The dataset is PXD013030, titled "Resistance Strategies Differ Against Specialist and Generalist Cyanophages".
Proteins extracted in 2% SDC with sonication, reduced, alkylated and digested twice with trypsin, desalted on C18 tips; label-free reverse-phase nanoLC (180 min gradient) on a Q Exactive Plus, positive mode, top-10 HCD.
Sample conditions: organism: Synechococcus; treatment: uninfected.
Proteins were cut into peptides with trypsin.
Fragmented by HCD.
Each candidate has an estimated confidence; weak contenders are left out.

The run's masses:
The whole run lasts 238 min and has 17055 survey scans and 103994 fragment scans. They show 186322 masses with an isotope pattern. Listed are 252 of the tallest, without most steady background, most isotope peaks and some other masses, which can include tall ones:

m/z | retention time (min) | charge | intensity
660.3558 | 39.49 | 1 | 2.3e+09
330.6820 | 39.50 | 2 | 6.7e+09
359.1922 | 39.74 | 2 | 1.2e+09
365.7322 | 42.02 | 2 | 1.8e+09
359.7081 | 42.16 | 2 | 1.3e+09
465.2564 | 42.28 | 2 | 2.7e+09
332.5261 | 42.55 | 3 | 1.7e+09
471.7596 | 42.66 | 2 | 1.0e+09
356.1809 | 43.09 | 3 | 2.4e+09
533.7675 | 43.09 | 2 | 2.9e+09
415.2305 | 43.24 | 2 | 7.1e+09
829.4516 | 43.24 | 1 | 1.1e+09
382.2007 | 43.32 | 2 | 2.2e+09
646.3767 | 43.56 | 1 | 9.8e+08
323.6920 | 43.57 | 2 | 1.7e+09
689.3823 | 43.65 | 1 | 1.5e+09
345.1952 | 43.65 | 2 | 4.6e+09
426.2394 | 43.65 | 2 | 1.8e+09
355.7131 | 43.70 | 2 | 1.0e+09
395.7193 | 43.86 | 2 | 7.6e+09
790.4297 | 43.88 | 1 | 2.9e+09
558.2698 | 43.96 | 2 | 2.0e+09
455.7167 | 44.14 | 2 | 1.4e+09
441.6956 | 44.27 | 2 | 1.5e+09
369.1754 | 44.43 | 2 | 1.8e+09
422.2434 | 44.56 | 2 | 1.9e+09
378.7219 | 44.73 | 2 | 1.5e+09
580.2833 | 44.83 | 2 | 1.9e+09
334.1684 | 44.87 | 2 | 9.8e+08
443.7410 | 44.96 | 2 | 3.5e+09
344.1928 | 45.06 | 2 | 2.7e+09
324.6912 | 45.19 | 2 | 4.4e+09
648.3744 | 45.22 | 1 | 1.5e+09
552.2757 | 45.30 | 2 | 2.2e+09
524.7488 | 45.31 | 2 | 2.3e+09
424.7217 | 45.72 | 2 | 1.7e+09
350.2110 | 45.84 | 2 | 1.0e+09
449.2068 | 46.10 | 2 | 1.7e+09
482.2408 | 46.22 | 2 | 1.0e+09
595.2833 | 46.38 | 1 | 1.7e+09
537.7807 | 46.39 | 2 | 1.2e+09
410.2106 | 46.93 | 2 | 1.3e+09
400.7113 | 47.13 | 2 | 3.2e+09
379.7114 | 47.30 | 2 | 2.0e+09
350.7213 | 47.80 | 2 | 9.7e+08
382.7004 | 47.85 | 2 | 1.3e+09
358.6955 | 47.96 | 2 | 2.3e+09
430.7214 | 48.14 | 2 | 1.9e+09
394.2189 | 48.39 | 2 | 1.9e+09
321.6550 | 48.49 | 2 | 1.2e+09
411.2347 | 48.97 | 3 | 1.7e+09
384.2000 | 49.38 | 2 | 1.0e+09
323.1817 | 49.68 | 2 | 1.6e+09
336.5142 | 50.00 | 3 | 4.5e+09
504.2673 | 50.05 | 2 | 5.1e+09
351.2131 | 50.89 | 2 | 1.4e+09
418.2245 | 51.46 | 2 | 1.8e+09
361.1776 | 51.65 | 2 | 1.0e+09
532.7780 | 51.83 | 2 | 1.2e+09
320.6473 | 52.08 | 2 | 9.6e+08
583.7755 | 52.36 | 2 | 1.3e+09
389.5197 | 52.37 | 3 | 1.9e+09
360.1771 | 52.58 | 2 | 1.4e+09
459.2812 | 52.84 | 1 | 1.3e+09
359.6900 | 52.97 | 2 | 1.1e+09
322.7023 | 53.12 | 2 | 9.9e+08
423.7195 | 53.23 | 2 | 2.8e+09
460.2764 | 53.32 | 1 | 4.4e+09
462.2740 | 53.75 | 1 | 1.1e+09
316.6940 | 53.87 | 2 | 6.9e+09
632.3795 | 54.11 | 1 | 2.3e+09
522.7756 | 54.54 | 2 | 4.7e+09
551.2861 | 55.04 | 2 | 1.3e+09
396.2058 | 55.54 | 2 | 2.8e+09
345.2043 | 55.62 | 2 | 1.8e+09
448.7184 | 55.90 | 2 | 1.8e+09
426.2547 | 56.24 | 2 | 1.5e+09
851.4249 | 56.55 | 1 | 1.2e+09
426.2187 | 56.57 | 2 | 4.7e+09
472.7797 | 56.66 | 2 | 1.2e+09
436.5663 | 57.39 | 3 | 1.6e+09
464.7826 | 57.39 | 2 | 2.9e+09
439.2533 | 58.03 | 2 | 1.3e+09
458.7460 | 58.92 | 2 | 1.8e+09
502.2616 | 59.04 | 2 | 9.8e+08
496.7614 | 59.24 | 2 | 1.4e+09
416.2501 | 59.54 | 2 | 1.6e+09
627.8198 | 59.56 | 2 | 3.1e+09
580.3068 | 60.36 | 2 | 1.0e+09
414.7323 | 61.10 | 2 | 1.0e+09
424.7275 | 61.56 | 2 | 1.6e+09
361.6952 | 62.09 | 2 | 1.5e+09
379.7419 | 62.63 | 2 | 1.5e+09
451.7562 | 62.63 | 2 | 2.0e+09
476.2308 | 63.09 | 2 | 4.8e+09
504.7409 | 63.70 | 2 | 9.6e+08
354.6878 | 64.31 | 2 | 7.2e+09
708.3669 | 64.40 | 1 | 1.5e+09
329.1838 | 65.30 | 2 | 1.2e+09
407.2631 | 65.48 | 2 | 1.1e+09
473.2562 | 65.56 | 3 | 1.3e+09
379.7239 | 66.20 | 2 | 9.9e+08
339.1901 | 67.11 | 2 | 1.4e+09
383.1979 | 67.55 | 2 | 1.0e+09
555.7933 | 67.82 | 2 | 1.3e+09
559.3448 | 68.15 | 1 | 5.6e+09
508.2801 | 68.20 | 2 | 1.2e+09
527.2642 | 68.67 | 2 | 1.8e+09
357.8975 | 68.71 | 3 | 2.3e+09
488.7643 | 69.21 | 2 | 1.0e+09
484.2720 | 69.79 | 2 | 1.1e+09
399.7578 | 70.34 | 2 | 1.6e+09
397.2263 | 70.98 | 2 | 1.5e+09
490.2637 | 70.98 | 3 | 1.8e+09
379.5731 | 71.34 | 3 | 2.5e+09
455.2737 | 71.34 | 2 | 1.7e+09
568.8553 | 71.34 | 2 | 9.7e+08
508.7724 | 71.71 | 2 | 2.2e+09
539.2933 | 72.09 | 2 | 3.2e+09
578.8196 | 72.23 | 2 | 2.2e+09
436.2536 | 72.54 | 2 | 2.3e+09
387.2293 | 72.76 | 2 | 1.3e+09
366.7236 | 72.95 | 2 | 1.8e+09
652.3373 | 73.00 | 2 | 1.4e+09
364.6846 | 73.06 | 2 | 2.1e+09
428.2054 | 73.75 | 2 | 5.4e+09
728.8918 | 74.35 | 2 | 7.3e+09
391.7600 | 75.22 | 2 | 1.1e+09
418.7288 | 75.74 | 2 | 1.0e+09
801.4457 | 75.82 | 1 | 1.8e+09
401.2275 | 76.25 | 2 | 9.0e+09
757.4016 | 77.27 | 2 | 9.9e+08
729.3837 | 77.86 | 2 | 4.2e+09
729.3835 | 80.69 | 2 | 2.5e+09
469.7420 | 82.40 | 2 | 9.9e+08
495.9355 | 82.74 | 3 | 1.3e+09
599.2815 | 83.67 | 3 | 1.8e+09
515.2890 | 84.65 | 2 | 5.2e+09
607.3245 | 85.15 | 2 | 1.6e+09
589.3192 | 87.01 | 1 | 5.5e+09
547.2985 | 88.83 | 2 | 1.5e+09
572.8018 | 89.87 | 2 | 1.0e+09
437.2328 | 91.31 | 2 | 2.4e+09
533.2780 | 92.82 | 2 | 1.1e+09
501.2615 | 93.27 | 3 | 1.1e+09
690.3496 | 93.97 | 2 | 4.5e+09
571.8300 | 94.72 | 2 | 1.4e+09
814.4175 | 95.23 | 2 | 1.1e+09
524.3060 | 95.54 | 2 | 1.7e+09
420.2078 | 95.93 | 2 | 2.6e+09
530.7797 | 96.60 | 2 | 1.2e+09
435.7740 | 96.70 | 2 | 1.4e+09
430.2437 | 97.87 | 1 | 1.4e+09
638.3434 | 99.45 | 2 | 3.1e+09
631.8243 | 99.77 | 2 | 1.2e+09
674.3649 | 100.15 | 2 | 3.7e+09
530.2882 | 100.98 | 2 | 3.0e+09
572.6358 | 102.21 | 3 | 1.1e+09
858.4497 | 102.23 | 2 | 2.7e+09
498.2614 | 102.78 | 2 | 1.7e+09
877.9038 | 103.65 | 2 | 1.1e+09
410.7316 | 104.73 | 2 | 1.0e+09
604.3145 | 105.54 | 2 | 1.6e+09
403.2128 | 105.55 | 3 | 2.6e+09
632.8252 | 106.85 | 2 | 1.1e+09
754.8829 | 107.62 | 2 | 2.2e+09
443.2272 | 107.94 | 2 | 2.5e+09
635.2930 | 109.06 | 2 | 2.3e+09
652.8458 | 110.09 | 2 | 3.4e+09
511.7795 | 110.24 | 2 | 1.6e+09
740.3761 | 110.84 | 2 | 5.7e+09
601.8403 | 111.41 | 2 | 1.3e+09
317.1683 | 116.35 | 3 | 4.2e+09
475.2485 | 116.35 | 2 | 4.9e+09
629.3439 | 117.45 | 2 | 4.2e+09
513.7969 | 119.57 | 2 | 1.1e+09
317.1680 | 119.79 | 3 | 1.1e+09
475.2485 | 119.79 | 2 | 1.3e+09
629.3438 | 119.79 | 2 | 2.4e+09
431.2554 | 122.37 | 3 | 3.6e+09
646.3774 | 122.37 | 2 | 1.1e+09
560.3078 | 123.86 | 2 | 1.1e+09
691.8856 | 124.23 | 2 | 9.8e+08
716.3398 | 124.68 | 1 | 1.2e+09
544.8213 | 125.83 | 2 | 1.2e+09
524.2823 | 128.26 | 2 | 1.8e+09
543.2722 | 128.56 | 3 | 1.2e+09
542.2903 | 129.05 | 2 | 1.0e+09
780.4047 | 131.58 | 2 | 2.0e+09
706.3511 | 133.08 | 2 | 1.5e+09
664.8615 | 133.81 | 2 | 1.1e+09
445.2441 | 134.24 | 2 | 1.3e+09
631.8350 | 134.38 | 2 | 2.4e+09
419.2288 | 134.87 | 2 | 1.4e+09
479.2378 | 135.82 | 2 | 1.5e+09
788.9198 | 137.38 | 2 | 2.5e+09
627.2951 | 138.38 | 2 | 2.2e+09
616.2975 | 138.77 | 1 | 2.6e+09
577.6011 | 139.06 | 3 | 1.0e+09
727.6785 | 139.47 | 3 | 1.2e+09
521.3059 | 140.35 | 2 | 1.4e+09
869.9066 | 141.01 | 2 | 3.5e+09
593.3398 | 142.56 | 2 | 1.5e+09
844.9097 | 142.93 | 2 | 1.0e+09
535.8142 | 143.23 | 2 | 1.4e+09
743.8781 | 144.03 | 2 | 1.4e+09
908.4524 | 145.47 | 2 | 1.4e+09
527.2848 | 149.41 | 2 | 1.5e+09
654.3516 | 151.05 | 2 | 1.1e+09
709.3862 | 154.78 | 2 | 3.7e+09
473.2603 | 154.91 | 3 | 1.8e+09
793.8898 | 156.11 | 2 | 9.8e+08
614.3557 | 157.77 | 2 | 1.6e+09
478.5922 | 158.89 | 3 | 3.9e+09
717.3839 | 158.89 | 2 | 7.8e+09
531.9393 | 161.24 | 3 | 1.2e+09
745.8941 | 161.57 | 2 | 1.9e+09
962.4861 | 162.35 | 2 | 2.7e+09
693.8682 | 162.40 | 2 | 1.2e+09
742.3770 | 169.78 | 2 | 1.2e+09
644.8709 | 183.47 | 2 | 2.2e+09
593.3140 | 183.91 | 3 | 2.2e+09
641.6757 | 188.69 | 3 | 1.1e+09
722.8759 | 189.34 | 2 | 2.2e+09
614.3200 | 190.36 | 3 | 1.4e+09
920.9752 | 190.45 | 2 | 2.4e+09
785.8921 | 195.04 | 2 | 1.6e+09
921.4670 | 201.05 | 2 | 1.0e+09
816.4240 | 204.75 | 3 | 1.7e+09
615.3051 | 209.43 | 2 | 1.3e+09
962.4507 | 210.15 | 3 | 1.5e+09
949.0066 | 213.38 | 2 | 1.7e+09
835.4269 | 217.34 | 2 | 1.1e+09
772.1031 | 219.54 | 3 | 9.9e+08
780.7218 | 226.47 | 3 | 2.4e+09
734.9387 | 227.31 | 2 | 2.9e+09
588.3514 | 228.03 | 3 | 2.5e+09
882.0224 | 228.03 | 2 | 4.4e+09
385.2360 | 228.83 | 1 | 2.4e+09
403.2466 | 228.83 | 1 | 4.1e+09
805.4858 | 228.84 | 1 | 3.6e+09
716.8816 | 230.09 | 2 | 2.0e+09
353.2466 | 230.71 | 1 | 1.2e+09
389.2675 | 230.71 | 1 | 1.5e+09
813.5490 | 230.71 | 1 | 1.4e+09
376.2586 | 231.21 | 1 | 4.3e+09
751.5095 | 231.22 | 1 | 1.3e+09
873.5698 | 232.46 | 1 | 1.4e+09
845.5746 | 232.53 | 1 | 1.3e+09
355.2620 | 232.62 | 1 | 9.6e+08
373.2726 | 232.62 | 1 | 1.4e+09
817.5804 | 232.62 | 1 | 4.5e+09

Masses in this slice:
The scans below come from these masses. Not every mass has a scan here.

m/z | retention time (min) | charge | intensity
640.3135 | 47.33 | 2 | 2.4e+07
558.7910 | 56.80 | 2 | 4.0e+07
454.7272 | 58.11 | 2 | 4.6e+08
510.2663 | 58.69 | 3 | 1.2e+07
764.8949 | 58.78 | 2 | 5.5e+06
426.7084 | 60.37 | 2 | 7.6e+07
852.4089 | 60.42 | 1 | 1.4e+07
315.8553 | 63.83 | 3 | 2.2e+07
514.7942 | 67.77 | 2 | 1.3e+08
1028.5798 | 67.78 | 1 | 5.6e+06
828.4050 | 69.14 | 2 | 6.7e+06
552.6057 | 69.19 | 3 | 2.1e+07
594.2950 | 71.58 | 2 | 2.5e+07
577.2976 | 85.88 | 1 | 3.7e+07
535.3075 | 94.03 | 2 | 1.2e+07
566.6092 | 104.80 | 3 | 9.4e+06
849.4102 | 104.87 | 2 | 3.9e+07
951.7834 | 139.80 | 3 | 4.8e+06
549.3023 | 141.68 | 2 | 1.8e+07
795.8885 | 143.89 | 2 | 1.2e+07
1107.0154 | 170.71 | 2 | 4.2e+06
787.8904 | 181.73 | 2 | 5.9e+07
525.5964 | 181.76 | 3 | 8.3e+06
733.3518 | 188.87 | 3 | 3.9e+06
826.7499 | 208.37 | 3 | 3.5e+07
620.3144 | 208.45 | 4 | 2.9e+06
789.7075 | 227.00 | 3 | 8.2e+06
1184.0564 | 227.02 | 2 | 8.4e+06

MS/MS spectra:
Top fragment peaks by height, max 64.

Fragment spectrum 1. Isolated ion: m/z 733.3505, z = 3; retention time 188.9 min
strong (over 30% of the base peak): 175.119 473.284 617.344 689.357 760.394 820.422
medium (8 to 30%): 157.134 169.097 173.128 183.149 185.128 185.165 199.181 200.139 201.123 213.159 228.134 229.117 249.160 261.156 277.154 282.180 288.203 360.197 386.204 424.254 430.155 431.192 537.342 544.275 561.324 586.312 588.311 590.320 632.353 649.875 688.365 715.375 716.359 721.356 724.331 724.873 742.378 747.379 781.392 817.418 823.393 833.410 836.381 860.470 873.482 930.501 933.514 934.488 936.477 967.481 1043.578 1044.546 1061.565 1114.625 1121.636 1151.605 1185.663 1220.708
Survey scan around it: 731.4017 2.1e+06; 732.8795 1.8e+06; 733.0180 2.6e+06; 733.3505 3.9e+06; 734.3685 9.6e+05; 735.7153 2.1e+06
Assignment: IAMDLYEASTDNLATDLGQR selected as M+1
Probability correct: 75%
Next best: IAMDLYEASTDN[Deamidated]LATDLGQR, 25%
Fragment matches for the leading candidate: 157.134 = a2 | 175.119 = y1 | 185.128 = b2 | 360.197 = y3 | 431.192 = b4 | 473.284 = y4 | 544.275 = b5 | 588.311 = y5 | 689.357 = y6 | 742.378 = y7-H2O | 760.394 = y7 | 836.381 = b7 | 873.482 = y8

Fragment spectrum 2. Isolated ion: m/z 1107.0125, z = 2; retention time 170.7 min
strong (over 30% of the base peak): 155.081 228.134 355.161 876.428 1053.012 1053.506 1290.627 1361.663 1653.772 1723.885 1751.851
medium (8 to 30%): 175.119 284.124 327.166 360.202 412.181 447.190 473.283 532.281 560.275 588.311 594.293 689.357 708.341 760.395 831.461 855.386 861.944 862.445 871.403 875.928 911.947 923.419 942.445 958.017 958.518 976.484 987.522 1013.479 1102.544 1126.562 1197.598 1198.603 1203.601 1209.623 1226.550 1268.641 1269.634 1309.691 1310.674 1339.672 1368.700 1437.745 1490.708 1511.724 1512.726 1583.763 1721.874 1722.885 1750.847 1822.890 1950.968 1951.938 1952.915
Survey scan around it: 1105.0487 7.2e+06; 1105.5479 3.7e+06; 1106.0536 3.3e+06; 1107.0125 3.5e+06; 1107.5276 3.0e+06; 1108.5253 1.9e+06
Assignment: IAM[Oxidation]DLYEASTDNLATDLGQR
Probability correct: 90%
Fragment matches: 175.119 = y1 | 360.202 = y3 | 447.190 = b4 | 473.283 = y4 | 532.281 = a5 | 560.275 = b5 | 588.311 = y5 | 689.357 = y6 | 760.395 = y7 | 923.419 = b8 | 987.522 = y9 | 1102.544 = y10 | 1203.601 = y11 | 1290.627 = y12 | 1361.663 = y13 | 1490.708 = y14 | 1653.772 = y15

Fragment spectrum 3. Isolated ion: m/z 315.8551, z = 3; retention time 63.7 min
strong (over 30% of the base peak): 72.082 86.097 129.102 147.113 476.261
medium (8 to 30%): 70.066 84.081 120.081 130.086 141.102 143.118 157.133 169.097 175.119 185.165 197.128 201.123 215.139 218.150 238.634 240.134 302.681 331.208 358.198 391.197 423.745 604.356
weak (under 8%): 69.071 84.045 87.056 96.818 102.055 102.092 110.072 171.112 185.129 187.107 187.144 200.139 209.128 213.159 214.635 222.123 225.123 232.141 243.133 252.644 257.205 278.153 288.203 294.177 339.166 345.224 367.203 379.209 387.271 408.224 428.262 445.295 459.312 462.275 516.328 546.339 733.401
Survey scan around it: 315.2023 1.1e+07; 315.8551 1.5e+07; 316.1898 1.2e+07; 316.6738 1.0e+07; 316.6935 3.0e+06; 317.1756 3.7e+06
Assignment: VIEKPFGR
Probability correct: 99%
Fragment matches: 70.066 = imm(P) | 72.082 = imm(V) | 84.045 = imm(E-H2O) | 84.081 = imm(K-NH3) | 86.097 = imm(L/I) | 102.055 = imm(E) | 120.081 = imm(F) | 175.119 = y1 | 185.165 = a2 | 213.159 = b2 | 215.139 = int IE-CO | 225.123 = int IE-H2O | 232.141 = y2 | 238.634 = y4++ | 243.133 = int IE | 302.681 = y5++ | 358.198 = y6-H2O++ | 367.203 = y6++ | 379.209 = y3 | 423.745 = y7++ | 476.261 = y4 | 604.356 = y5 | 733.401 = y6

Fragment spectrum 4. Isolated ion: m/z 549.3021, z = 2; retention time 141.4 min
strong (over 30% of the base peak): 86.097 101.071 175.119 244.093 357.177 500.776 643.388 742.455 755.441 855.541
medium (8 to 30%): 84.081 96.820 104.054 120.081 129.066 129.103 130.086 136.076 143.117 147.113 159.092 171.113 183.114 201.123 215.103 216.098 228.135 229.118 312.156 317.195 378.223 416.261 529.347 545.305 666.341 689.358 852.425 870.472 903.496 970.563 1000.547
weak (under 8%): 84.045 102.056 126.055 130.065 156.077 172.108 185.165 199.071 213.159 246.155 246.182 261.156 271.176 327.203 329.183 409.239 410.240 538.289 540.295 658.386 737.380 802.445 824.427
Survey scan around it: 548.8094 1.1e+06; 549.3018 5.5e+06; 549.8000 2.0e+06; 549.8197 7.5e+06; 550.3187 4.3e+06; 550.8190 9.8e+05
Assignment: GAVDPLDAIAR
Probability correct: 99%
Fragment matches: 86.097 = imm(L/I) | 101.071 = a2 | 129.066 = b2 | 175.119 = y1 | 228.135 = b3 | 246.155 = y2 | 312.156 = int VDP | 378.223 = y7++ | 540.295 = precursor-H2O++ | 545.305 = y5 | 658.386 = y6 | 755.441 = y7 | 870.472 = y8

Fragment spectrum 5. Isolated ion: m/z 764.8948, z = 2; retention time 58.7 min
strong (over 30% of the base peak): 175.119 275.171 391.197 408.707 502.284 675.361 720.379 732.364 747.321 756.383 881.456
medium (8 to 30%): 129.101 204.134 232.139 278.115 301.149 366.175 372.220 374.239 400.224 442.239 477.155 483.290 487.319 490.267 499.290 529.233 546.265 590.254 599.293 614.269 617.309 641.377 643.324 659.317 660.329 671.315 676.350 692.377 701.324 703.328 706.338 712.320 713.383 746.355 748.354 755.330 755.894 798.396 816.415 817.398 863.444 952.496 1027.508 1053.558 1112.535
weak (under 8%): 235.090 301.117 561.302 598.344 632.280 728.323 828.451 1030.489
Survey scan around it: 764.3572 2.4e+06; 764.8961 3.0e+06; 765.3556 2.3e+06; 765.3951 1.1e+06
Assignment: ATGAVVVDQAN[Deamidated]GNRR
Probability correct: 98%
Fragment matches: 175.119 = y1 | 301.149 = b4 | 400.224 = b5 | 408.707 = y7++ | 499.290 = b6 | 502.284 = y4 | 617.309 = y5 | 671.315 = y6-NH3 | 713.383 = b8 | 720.379 = y14-H2O++ | 755.894 = precursor-H2O++ | 756.383 = precursor-NH3++ | 816.415 = y7 | 1027.508 = b11 | 1030.489 = y9 | 1112.535 = y10-NH3

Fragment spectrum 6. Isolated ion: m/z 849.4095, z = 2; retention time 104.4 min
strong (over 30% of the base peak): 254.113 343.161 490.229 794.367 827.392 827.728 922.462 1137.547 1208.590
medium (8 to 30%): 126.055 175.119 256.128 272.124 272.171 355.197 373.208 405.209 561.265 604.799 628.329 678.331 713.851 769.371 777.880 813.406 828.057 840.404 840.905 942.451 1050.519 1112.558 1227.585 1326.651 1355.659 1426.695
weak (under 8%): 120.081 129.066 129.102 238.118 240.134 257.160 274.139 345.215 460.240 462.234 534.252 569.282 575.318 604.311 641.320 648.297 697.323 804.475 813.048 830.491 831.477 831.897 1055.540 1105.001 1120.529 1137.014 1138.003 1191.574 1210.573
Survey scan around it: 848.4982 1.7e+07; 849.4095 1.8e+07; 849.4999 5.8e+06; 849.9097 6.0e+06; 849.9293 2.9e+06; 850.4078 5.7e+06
Assignment: [Acetyl]-TQAFASQKPYETER
Probability correct: 99%
Fragment matches: 120.081 = imm(F) | 175.119 = y1 | 254.113 = b2-H2O | 257.160 = int QK | 272.124 = b2 | 343.161 = b3 | 405.209 = y3 | 462.234 = a4 | 490.229 = b4 | 534.252 = y4 | 561.265 = b5 | 569.282 = y9++ | 604.799 = y10++ | 648.297 = b6 | 678.331 = y11++ | 713.851 = y12++ | 769.371 = y13-NH3++ | 777.880 = y13++ | 794.367 = y6 | 840.404 = precursor-H2O++ | 840.905 = precursor-H2O++ 13C | 922.462 = y7 | 1050.519 = y8 | 1120.529 = y9-NH3 | 1137.547 = y9 | 1208.590 = y10 | 1355.659 = y11 | 1426.695 = y12
Probable co-eluting peptide: ATTVVDGLEGQPASPEK, charge 2, m/z 849.93; its peaks: 274.139 = b3 | 373.208 = b4 | 460.240 = y4 | 628.329 = y6 | 813.406 = y8 | 942.451 = y9 | 1055.540 = y10 | 1112.558 = y11 | 1227.585 = y12 | 1326.651 = b14

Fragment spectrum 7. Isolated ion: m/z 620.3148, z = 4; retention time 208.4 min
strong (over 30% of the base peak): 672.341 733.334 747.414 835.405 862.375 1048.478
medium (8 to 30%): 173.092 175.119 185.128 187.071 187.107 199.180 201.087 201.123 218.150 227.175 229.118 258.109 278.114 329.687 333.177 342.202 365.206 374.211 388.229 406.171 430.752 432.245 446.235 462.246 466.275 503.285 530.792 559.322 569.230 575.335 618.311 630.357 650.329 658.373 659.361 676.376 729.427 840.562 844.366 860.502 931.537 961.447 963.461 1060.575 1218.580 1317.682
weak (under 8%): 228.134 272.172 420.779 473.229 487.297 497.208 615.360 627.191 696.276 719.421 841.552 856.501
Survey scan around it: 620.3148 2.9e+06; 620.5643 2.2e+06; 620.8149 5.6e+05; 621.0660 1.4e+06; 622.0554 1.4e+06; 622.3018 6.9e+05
Assignment: RSFALTALAEAEGISVEDDAVDAK
Probability correct: 99%
Fragment matches: 173.092 = int TA | 185.128 = int AL | 187.071 = int EG | 187.107 = int SV | 201.087 = int AE | 201.123 = y2-NH3 | 218.150 = y2 | 229.118 = int VE | 258.109 = int AEG | 329.687 = b6-H2O++ | 333.177 = y3 | 365.206 = b7-H2O++ | 374.211 = b7++ | 430.752 = b8++ | 432.245 = y4 | 462.246 = b4 | 466.275 = b9++ | 503.285 = y5 | 530.792 = b10++ | 575.335 = b5 | 618.311 = y6 | 658.373 = b6-H2O | 676.376 = b6 | 719.421 = a7 | 733.334 = y7 | 747.414 = b7 | 844.366 = y8-H2O | 860.502 = b8 | 862.375 = y8 | 931.537 = b9 | 961.447 = y9 | 1048.478 = y10 | 1060.575 = b10 | 1218.580 = y12 | 1317.682 = b13

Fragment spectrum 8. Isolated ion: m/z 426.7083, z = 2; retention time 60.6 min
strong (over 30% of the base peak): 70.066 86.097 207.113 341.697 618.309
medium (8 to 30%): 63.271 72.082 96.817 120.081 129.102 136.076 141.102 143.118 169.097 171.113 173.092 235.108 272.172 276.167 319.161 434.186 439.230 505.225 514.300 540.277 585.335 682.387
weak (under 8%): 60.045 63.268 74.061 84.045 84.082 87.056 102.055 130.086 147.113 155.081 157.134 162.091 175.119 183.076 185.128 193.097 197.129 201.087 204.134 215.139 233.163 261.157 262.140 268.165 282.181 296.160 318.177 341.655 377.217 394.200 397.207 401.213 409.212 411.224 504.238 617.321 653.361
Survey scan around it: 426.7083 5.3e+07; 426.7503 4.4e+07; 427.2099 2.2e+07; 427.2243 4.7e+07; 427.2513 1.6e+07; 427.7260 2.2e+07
Assignment: SFIADGN[Deamidated]K
Probability correct: 98%
Fragment matches: 60.045 = a1 | 84.082 = imm(K-NH3) | 86.097 = imm(L/I) | 120.081 = imm(F) | 129.102 = y1-H2O | 130.086 = y1-NH3 | 147.113 = y1 | 207.113 = a2 | 235.108 = b2 | 262.140 = y2 | 319.161 = y3 | 434.186 = y4 | 505.225 = y5 | 618.309 = y6

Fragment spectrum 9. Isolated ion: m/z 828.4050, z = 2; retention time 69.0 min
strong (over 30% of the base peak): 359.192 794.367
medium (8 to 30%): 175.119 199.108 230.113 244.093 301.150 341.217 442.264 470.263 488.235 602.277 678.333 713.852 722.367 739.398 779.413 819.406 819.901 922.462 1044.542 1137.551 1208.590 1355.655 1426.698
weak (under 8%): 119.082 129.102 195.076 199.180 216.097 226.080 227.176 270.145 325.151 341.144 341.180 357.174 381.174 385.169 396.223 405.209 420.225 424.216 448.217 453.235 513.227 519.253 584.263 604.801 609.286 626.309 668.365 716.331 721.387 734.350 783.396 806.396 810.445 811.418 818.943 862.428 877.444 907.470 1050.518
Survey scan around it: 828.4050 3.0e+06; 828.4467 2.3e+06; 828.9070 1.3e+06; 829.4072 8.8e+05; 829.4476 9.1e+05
Against scan 6, the neutral mass is about 42.01 Da lighter. Shared peaks include that scan's y8, y9, y10, y10++, y11, y11++, y12 and y12++. Shifted by that mass: that scan's b2 to 230.113, b3 to 301.150, b4 to 448.217, b5 to 519.253.
Assignment: TQAFASQKPYETER
Probability correct: 99%
Fragment matches: 175.119 = y1 | 216.097 = int SQ | 230.113 = b2 | 301.150 = b3 | 405.209 = y3 | 420.225 = a4 | 448.217 = b4 | 519.253 = b5 | 604.801 = y10++ | 626.309 = b11++ | 678.333 = y11++ | 713.852 = y12++ | 716.331 = b7-H2O | 734.350 = b7 | 794.367 = y6 | 819.406 = precursor-H2O++ | 819.901 = precursor-H2O++ 13C | 922.462 = y7 | 1050.518 = y8 | 1137.551 = y9 | 1208.590 = y10 | 1355.655 = y11 | 1426.698 = y12

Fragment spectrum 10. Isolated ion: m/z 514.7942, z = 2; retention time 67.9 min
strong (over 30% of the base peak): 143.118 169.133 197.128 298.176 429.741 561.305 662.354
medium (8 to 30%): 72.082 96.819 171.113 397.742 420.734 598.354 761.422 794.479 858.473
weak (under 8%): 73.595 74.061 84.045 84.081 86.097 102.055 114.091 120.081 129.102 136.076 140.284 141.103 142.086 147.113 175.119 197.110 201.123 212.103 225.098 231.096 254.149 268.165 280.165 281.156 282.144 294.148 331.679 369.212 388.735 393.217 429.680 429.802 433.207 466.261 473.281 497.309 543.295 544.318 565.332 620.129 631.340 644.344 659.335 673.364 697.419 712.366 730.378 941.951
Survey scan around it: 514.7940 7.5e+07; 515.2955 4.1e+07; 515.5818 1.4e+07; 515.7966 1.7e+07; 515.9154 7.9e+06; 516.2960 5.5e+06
Assignment: AVPVTPAVM[Oxidation]K
Probability correct: 99%
Fragment matches: 72.082 = imm(V) | 74.061 = imm(T) | 84.081 = imm(K-NH3) | 129.102 = y1-H2O | 143.118 = a2 | 147.113 = y1 | 169.133 = int VP-CO | 171.113 = b2 | 197.128 = int VP | 201.123 = int VT | 268.165 = b3 | 280.165 = int PVT-H2O | 281.156 = y5++ | 294.148 = y2 | 298.176 = int PVT | 331.679 = y6++ | 369.212 = int VTPA | 393.217 = y3 | 397.742 = y8-CH4SO++ | 420.734 = y8-H2O++ | 429.741 = y8++ | 497.309 = y5-CH4SO | 561.305 = y5 | 565.332 = b6 | 598.354 = y6-CH4SO | 644.344 = y6-H2O | 662.354 = y6 | 697.419 = y7-CH4SO | 761.422 = y7 | 794.479 = y8-CH4SO | 858.473 = y8

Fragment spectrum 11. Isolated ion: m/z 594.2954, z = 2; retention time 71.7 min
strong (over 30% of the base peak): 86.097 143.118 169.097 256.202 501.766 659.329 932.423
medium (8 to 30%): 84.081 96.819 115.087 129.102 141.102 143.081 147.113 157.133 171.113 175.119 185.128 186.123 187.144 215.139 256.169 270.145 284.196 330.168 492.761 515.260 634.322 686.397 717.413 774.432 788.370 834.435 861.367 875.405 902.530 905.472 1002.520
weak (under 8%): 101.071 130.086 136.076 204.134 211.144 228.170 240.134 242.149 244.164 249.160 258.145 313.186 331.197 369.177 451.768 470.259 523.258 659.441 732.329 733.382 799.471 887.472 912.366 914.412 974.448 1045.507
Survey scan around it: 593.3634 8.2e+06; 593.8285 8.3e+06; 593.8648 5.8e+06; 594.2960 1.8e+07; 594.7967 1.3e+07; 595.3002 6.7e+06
Assignment: AALGSEPANAMR
Probability correct: 99%
Fragment matches: 86.097 = imm(L/I) | 115.087 = a2 | 143.081 = b2 | 175.119 = y1 | 228.170 = a3 | 240.134 = int LGS-H2O | 242.149 = int ALG | 258.145 = int LGS | 313.186 = b4 | 330.168 = y6++ | 523.258 = y10++ | 659.329 = y6 | 788.370 = y7 | 875.405 = y8 | 914.412 = y9-H2O | 932.423 = y9 | 1045.507 = y10

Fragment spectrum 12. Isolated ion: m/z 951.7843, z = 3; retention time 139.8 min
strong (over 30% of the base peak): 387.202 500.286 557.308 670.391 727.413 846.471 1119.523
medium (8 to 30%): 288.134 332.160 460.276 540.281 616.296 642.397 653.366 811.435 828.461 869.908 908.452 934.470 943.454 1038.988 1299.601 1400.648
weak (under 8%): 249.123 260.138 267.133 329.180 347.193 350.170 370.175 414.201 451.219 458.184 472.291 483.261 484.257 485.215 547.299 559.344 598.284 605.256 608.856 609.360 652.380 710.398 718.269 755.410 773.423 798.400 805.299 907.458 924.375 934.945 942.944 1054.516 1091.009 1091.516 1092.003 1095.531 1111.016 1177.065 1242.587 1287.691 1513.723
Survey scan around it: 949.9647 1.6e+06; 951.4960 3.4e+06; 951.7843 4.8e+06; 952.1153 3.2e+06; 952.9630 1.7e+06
Assignment: VTGDQYISAEQVNAFC[Carbamidomethyl]GSKPEPE[Carbamidomethyl]AAK
Probability correct: 15%
Next best: VTGDQYISAEQVNAFC[Carbamidomethyl]GSKPE[Carbamidomethyl]PEAAK, 15%
Fragment matches for the leading candidate: 798.400 = y7 | 1038.988 = y19++ | 1095.531 = y20++ | 1177.065 = y21++

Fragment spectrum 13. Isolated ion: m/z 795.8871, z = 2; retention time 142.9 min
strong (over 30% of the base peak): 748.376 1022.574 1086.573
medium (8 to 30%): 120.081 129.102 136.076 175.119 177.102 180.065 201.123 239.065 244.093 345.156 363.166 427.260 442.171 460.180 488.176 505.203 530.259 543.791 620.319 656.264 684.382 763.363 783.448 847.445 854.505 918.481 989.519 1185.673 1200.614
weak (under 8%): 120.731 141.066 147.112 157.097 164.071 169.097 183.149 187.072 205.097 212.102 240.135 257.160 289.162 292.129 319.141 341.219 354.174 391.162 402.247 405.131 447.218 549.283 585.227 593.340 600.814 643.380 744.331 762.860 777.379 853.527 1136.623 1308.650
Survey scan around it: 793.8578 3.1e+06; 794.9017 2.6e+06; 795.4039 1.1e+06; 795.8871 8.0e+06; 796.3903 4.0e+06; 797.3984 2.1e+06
Assignment: ADGFNPAAVQAM[Oxidation]INR
Probability correct: 99%
Fragment matches: 120.081 = imm(F) | 169.097 = int PA | 175.119 = y1 | 177.102 = int GF-CO | 187.072 = b2 | 205.097 = int GF | 212.102 = int NP | 240.135 = int PAA | 244.093 = b3 | 289.162 = y2 | 319.141 = int GFN | 363.166 = a4 | 391.162 = b4 | 402.247 = y3 | 488.176 = b5-NH3 | 505.203 = b5 | 543.791 = y10++ | 549.283 = y4 | 585.227 = b6-NH3 | 600.814 = y11++ | 620.319 = y5 | 656.264 = b7-NH3 | 684.382 = y6-CH4SO | 744.331 = b8 | 748.376 = y6 | 783.448 = y7-CH4SO | 847.445 = y7 | 918.481 = y8 | 989.519 = y9 | 1022.574 = y10-CH4SO | 1086.573 = y10 | 1136.623 = y11-CH4SO | 1200.614 = y11

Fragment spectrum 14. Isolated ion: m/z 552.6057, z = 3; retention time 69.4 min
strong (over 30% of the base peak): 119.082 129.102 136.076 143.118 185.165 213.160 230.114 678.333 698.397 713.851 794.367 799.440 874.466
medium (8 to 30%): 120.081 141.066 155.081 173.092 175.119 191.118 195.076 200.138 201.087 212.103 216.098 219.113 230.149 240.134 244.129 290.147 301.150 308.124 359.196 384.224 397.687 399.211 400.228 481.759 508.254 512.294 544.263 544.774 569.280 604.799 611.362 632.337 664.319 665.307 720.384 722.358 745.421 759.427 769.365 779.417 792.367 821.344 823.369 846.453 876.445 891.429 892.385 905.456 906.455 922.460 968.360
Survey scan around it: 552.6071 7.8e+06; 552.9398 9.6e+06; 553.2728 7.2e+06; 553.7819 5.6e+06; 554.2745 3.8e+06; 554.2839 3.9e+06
The same neutral mass as scan 9, at another charge and at about the same time. Recurring here: scan 9's b2, b3, y1, y6, y7, y10++, y11++ and y12++.
Assignment: TQAFASQKPYETER
Probability correct: 99%
Fragment matches: 120.081 = imm(F) | 136.076 = imm(Y) | 175.119 = y1 | 212.103 = b2-H2O | 230.114 = b2 | 290.147 = int AFA | 301.150 = b3 | 397.687 = y6++ | 569.280 = y9++ | 604.799 = y10++ | 678.333 = y11++ | 713.851 = y12++ | 769.365 = y13-NH3++ | 794.367 = y6 | 922.460 = y7

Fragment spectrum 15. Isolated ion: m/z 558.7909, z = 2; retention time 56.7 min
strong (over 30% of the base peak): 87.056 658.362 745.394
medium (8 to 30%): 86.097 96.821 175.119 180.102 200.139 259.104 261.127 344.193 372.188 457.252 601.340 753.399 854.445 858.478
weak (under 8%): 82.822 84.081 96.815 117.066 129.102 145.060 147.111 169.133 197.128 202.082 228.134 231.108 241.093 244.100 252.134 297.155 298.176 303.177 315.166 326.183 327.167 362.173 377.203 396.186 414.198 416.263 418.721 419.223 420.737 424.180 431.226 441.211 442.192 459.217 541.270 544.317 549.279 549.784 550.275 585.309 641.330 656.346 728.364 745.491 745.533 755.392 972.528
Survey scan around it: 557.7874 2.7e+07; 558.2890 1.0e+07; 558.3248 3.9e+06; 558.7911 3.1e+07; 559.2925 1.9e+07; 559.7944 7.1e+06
Assignment: GSNLSGGQLQR
Probability correct: 99%
Fragment matches: 86.097 = imm(L/I) | 87.056 = imm(N) | 117.066 = a2 | 145.060 = b2 | 175.119 = y1 | 200.139 = int NL-CO | 202.082 = int SN | 228.134 = int NL | 231.108 = a3 | 241.093 = b3-H2O | 259.104 = b3 | 297.155 = int SNL-H2O | 303.177 = y2 | 315.166 = int SNL | 344.193 = a4 | 372.188 = b4 | 416.263 = y3 | 420.737 = y8-H2O++ | 431.226 = a5 | 441.211 = b5-H2O | 442.192 = b5-NH3 | 459.217 = b5 | 544.317 = y4 | 549.784 = precursor-H2O++ | 550.275 = precursor-NH3++ | 601.340 = y5 | 641.330 = y6-NH3 | 658.362 = y6 | 728.364 = y7-NH3 | 745.394 = y7 | 858.478 = y8 | 972.528 = y9
Probable co-eluting peptide: LM[Oxidation]TPAQPQGR, charge 2, m/z 557.79; its peaks: 261.127 = b2 | 362.173 = b3 | 457.252 = y4 | 585.309 = y5 | 656.346 = y6 | 753.399 = y7 | 854.445 = y8

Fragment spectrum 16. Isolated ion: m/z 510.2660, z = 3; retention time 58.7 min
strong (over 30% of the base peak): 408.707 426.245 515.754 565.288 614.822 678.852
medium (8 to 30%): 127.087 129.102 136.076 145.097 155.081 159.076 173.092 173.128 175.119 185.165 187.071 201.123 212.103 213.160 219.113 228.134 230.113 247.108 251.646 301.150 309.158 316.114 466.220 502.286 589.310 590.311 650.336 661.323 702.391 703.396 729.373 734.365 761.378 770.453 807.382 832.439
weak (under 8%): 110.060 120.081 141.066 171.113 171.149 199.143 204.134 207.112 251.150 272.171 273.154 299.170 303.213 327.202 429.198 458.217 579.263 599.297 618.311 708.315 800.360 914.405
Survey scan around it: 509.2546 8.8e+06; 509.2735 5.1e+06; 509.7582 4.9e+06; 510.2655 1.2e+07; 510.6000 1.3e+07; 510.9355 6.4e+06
The same neutral mass as scan 5, at another charge and at about the same time. Shared peaks include scan 5's b4, y1, y4 and y7++.
Assignment: ATGAVVVDQAN[Deamidated]GNRR
Probability correct: 95%
Fragment matches: 141.066 = int TG-H2O | 145.097 = a2 | 155.081 = b2-H2O | 159.076 = int TG | 171.113 = int AV | 171.149 = int VV-CO | 173.092 = b2 | 175.119 = y1 | 187.071 = int AN[Deamidated] | 199.143 = int VV | 212.103 = b3-H2O | 228.134 = int GAV | 230.113 = b3 | 251.646 = y4++ | 273.154 = a4 | 301.150 = b4 | 309.158 = y5++ | 327.202 = int GAVV | 408.707 = y7++ | 466.220 = y8++ | 502.286 = y4 | 515.754 = y9++ | 565.288 = y10++ | 614.822 = y11++ | 650.336 = y12++ | 678.852 = y13++ | 729.373 = y14++ | 914.405 = y8-NH3

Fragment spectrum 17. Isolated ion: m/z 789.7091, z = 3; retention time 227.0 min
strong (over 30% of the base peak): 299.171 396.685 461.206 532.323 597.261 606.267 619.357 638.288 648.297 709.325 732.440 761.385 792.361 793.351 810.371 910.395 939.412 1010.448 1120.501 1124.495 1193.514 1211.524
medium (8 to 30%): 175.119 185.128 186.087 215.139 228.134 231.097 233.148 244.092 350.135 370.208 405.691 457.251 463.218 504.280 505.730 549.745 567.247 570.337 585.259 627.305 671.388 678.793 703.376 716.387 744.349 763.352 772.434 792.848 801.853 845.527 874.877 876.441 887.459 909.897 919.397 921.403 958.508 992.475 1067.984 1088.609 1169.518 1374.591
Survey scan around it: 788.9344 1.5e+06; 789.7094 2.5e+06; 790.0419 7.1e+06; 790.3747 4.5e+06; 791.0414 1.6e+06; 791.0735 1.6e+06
Assignment: HGLSGDAATEANSYIDYAINALT
Probability correct: 99%
Fragment matches: 185.128 = int AI | 186.087 = int AN | 215.139 = y2-H2O | 228.134 = int IN | 231.097 = int TE | 233.148 = y2 | 244.092 = int GDA | 299.171 = int AIN | 350.135 = int DYA | 370.208 = int AINA | 396.685 = b9-H2O++ | 405.691 = b9++ | 461.206 = b10-H2O++ | 463.218 = int IDYA | 505.730 = b11++ | 567.247 = b6 | 597.261 = b13-H2O++ | 606.267 = b13++ | 638.288 = b7 | 678.793 = b14-H2O++ | 709.325 = b8 | 792.361 = b9-H2O | 792.848 = b16-H2O++ | 793.351 = b16-H2O++ 13C | 801.853 = b16++ | 810.371 = b9 | 874.877 = b17-NH3++ | 909.897 = b18-H2O++ | 910.395 = b18-NH3++ | 921.403 = b10-H2O | 939.412 = b10 | 1010.448 = b11 | 1067.984 = b21++ | 1124.495 = b12 | 1193.514 = b13-H2O | 1211.524 = b13 | 1374.591 = b14

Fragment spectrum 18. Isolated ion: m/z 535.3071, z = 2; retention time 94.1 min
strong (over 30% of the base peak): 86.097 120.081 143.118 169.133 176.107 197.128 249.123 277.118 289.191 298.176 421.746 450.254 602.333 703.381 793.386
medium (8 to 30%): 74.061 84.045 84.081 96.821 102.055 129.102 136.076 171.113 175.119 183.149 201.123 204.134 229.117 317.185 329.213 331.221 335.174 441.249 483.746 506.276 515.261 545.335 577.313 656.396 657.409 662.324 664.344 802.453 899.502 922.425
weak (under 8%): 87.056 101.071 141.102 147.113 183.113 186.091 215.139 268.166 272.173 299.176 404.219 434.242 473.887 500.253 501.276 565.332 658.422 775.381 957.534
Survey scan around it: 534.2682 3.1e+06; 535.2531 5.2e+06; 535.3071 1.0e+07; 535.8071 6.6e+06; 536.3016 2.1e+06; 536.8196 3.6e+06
Relative to scan 10, the neutral mass is about 41.03 Da heavier. The peaks in common include that scan's b2, b3, b6 and y1. Shifted by that mass: scan 10's y2 to 335.174, y3 to 434.242, y5 to 602.333, y6 to 703.381, y7 to 802.453.
Assignment: AVPVTPAVM[Carbamidomethyl]K
Probability correct: 70%
Next best: AVPVTPAVMK[Carbamidomethyl], 5%
Fragment matches for the leading candidate: 74.061 = imm(T) | 84.081 = imm(K-NH3) | 129.102 = y1-H2O | 143.118 = a2 | 147.113 = y1 | 171.113 = b2 | 268.166 = b3 | 298.176 = int PVT | 335.174 = y2 | 434.242 = y3 | 441.249 = y8-H2O++ | 450.254 = y8++ | 565.332 = b6 | 602.333 = y5 | 703.381 = y6 | 802.453 = y7 | 899.502 = y8

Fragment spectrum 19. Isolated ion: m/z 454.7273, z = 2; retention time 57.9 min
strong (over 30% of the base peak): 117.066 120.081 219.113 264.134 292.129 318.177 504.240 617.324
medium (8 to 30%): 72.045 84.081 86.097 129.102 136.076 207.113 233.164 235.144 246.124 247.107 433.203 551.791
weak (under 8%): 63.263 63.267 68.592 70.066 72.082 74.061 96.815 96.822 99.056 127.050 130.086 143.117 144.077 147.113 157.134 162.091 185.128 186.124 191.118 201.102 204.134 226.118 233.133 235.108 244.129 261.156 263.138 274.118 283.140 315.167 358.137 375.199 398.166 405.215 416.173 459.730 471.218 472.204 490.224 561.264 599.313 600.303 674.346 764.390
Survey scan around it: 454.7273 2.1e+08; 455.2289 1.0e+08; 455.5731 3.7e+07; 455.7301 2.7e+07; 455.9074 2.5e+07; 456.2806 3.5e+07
Assignment: no confident match

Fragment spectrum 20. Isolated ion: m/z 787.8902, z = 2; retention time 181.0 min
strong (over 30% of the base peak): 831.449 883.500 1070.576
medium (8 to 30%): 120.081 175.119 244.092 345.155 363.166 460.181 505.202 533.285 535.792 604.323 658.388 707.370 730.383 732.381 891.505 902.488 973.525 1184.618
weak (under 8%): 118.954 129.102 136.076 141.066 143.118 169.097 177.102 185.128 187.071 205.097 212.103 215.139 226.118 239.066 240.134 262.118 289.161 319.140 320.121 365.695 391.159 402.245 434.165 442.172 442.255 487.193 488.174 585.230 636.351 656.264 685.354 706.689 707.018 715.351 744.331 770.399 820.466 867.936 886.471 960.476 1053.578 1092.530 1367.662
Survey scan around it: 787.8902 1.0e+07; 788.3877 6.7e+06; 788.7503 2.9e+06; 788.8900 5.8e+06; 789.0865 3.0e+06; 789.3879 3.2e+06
Relative to scan 13, this peptide measures about 15.99 Da lighter. Shared peaks include scan 13's b2, b3, b4, b5, b8, y1, y2 and y3. Shifted by that mass: that scan's y4 to 533.285, y5 to 604.323, y6 to 732.381, y7 to 831.449, y8 to 902.488.
Assignment: ADGFNPAAVQAMINR
Probability correct: 99%
Fragment matches: 120.081 = imm(F) | 169.097 = int PA | 175.119 = y1 | 177.102 = int GF-CO | 187.071 = b2 | 205.097 = int GF | 212.103 = int NP | 240.134 = int PAA | 244.092 = b3 | 262.118 = int FN | 289.161 = y2 | 319.140 = int GFN | 320.121 = int DGF | 363.166 = a4 | 391.159 = b4 | 402.245 = y3 | 434.165 = int DGFN | 487.193 = b5-H2O | 488.174 = b5-NH3 | 505.202 = b5 | 533.285 = y4 | 535.792 = y10++ | 585.230 = b6-NH3 | 604.323 = y5 | 656.264 = b7-NH3 | 715.351 = y6-NH3 | 732.381 = y6 | 744.331 = b8 | 831.449 = y7 | 902.488 = y8 | 973.525 = y9 | 1070.576 = y10 | 1184.618 = y11

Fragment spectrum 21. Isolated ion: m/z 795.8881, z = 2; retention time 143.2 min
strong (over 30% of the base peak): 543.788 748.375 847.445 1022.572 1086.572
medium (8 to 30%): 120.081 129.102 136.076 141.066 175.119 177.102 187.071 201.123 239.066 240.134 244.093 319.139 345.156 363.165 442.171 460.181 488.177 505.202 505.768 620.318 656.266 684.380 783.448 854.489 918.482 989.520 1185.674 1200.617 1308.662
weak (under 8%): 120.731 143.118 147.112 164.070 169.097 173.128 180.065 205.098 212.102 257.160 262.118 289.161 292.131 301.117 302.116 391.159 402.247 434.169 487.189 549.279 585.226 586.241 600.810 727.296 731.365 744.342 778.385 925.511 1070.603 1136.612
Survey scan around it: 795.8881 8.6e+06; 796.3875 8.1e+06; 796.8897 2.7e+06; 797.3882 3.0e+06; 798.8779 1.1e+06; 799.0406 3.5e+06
The same precursor as scan 13 and at about the same time. Shared peaks include that scan's y6, y7, y8, y9, y10, y10++, y11 and y11++.
Assignment: ADGFNPAAVQAM[Oxidation]INR
Probability correct: 99%
Fragment matches: 120.081 = imm(F) | 169.097 = int PA | 175.119 = y1 | 177.102 = int GF-CO | 187.071 = b2 | 205.098 = int GF | 212.102 = int NP | 240.134 = int PAA | 244.093 = b3 | 262.118 = int FN | 289.161 = y2 | 319.139 = int GFN | 363.165 = a4 | 391.159 = b4 | 402.247 = y3 | 434.169 = int DGFN | 487.189 = b5-H2O | 488.177 = b5-NH3 | 505.202 = b5 | 543.788 = y10++ | 549.279 = y4 | 585.226 = b6-NH3 | 600.810 = y11++ | 620.318 = y5 | 656.266 = b7-NH3 | 684.380 = y6-CH4SO | 748.375 = y6 | 783.448 = y7-CH4SO | 847.445 = y7 | 854.489 = y8-CH4SO | 918.482 = y8 | 989.520 = y9 | 1022.572 = y10-CH4SO | 1086.572 = y10 | 1136.612 = y11-CH4SO | 1200.617 = y11

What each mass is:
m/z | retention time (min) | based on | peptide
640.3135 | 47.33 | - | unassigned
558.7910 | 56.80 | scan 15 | GSNLSGGQLQR
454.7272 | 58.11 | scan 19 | unassigned
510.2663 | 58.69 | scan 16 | ATGAVVVDQAN[Deamidated]GNRR
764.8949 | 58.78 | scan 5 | ATGAVVVDQAN[Deamidated]GNRR
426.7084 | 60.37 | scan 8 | SFIADGN[Deamidated]K
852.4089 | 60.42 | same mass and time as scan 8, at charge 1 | SFIADGN[Deamidated]K
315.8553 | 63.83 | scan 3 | VIEKPFGR
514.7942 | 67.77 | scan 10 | AVPVTPAVM[Oxidation]K
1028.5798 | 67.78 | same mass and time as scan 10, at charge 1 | AVPVTPAVM[Oxidation]K
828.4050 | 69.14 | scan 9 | TQAFASQKPYETER
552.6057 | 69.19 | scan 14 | TQAFASQKPYETER
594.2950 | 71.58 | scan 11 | AALGSEPANAMR
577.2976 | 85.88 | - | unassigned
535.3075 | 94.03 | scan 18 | AVPVTPAVM[Carbamidomethyl]K (uncertain)
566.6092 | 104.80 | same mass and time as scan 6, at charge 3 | [Acetyl]-TQAFASQKPYETER
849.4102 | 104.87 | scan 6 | [Acetyl]-TQAFASQKPYETER
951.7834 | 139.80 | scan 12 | VTGDQYISAEQVNAFC[Carbamidomethyl]GSKPEPE[Carbamidomethyl]AAK (only a guess)
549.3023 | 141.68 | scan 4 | GAVDPLDAIAR
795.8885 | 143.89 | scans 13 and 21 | ADGFNPAAVQAM[Oxidation]INR
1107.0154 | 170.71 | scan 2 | IAM[Oxidation]DLYEASTDNLATDLGQR
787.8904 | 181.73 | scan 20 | ADGFNPAAVQAMINR
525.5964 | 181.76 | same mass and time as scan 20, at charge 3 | ADGFNPAAVQAMINR
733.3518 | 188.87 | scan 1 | IAMDLYEASTDNLATDLGQR selected as M+1 (uncertain)
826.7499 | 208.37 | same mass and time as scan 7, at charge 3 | RSFALTALAEAEGISVEDDAVDAK
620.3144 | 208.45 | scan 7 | RSFALTALAEAEGISVEDDAVDAK
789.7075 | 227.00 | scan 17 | HGLSGDAATEANSYIDYAINALT
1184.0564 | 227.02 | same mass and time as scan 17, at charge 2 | HGLSGDAATEANSYIDYAINALT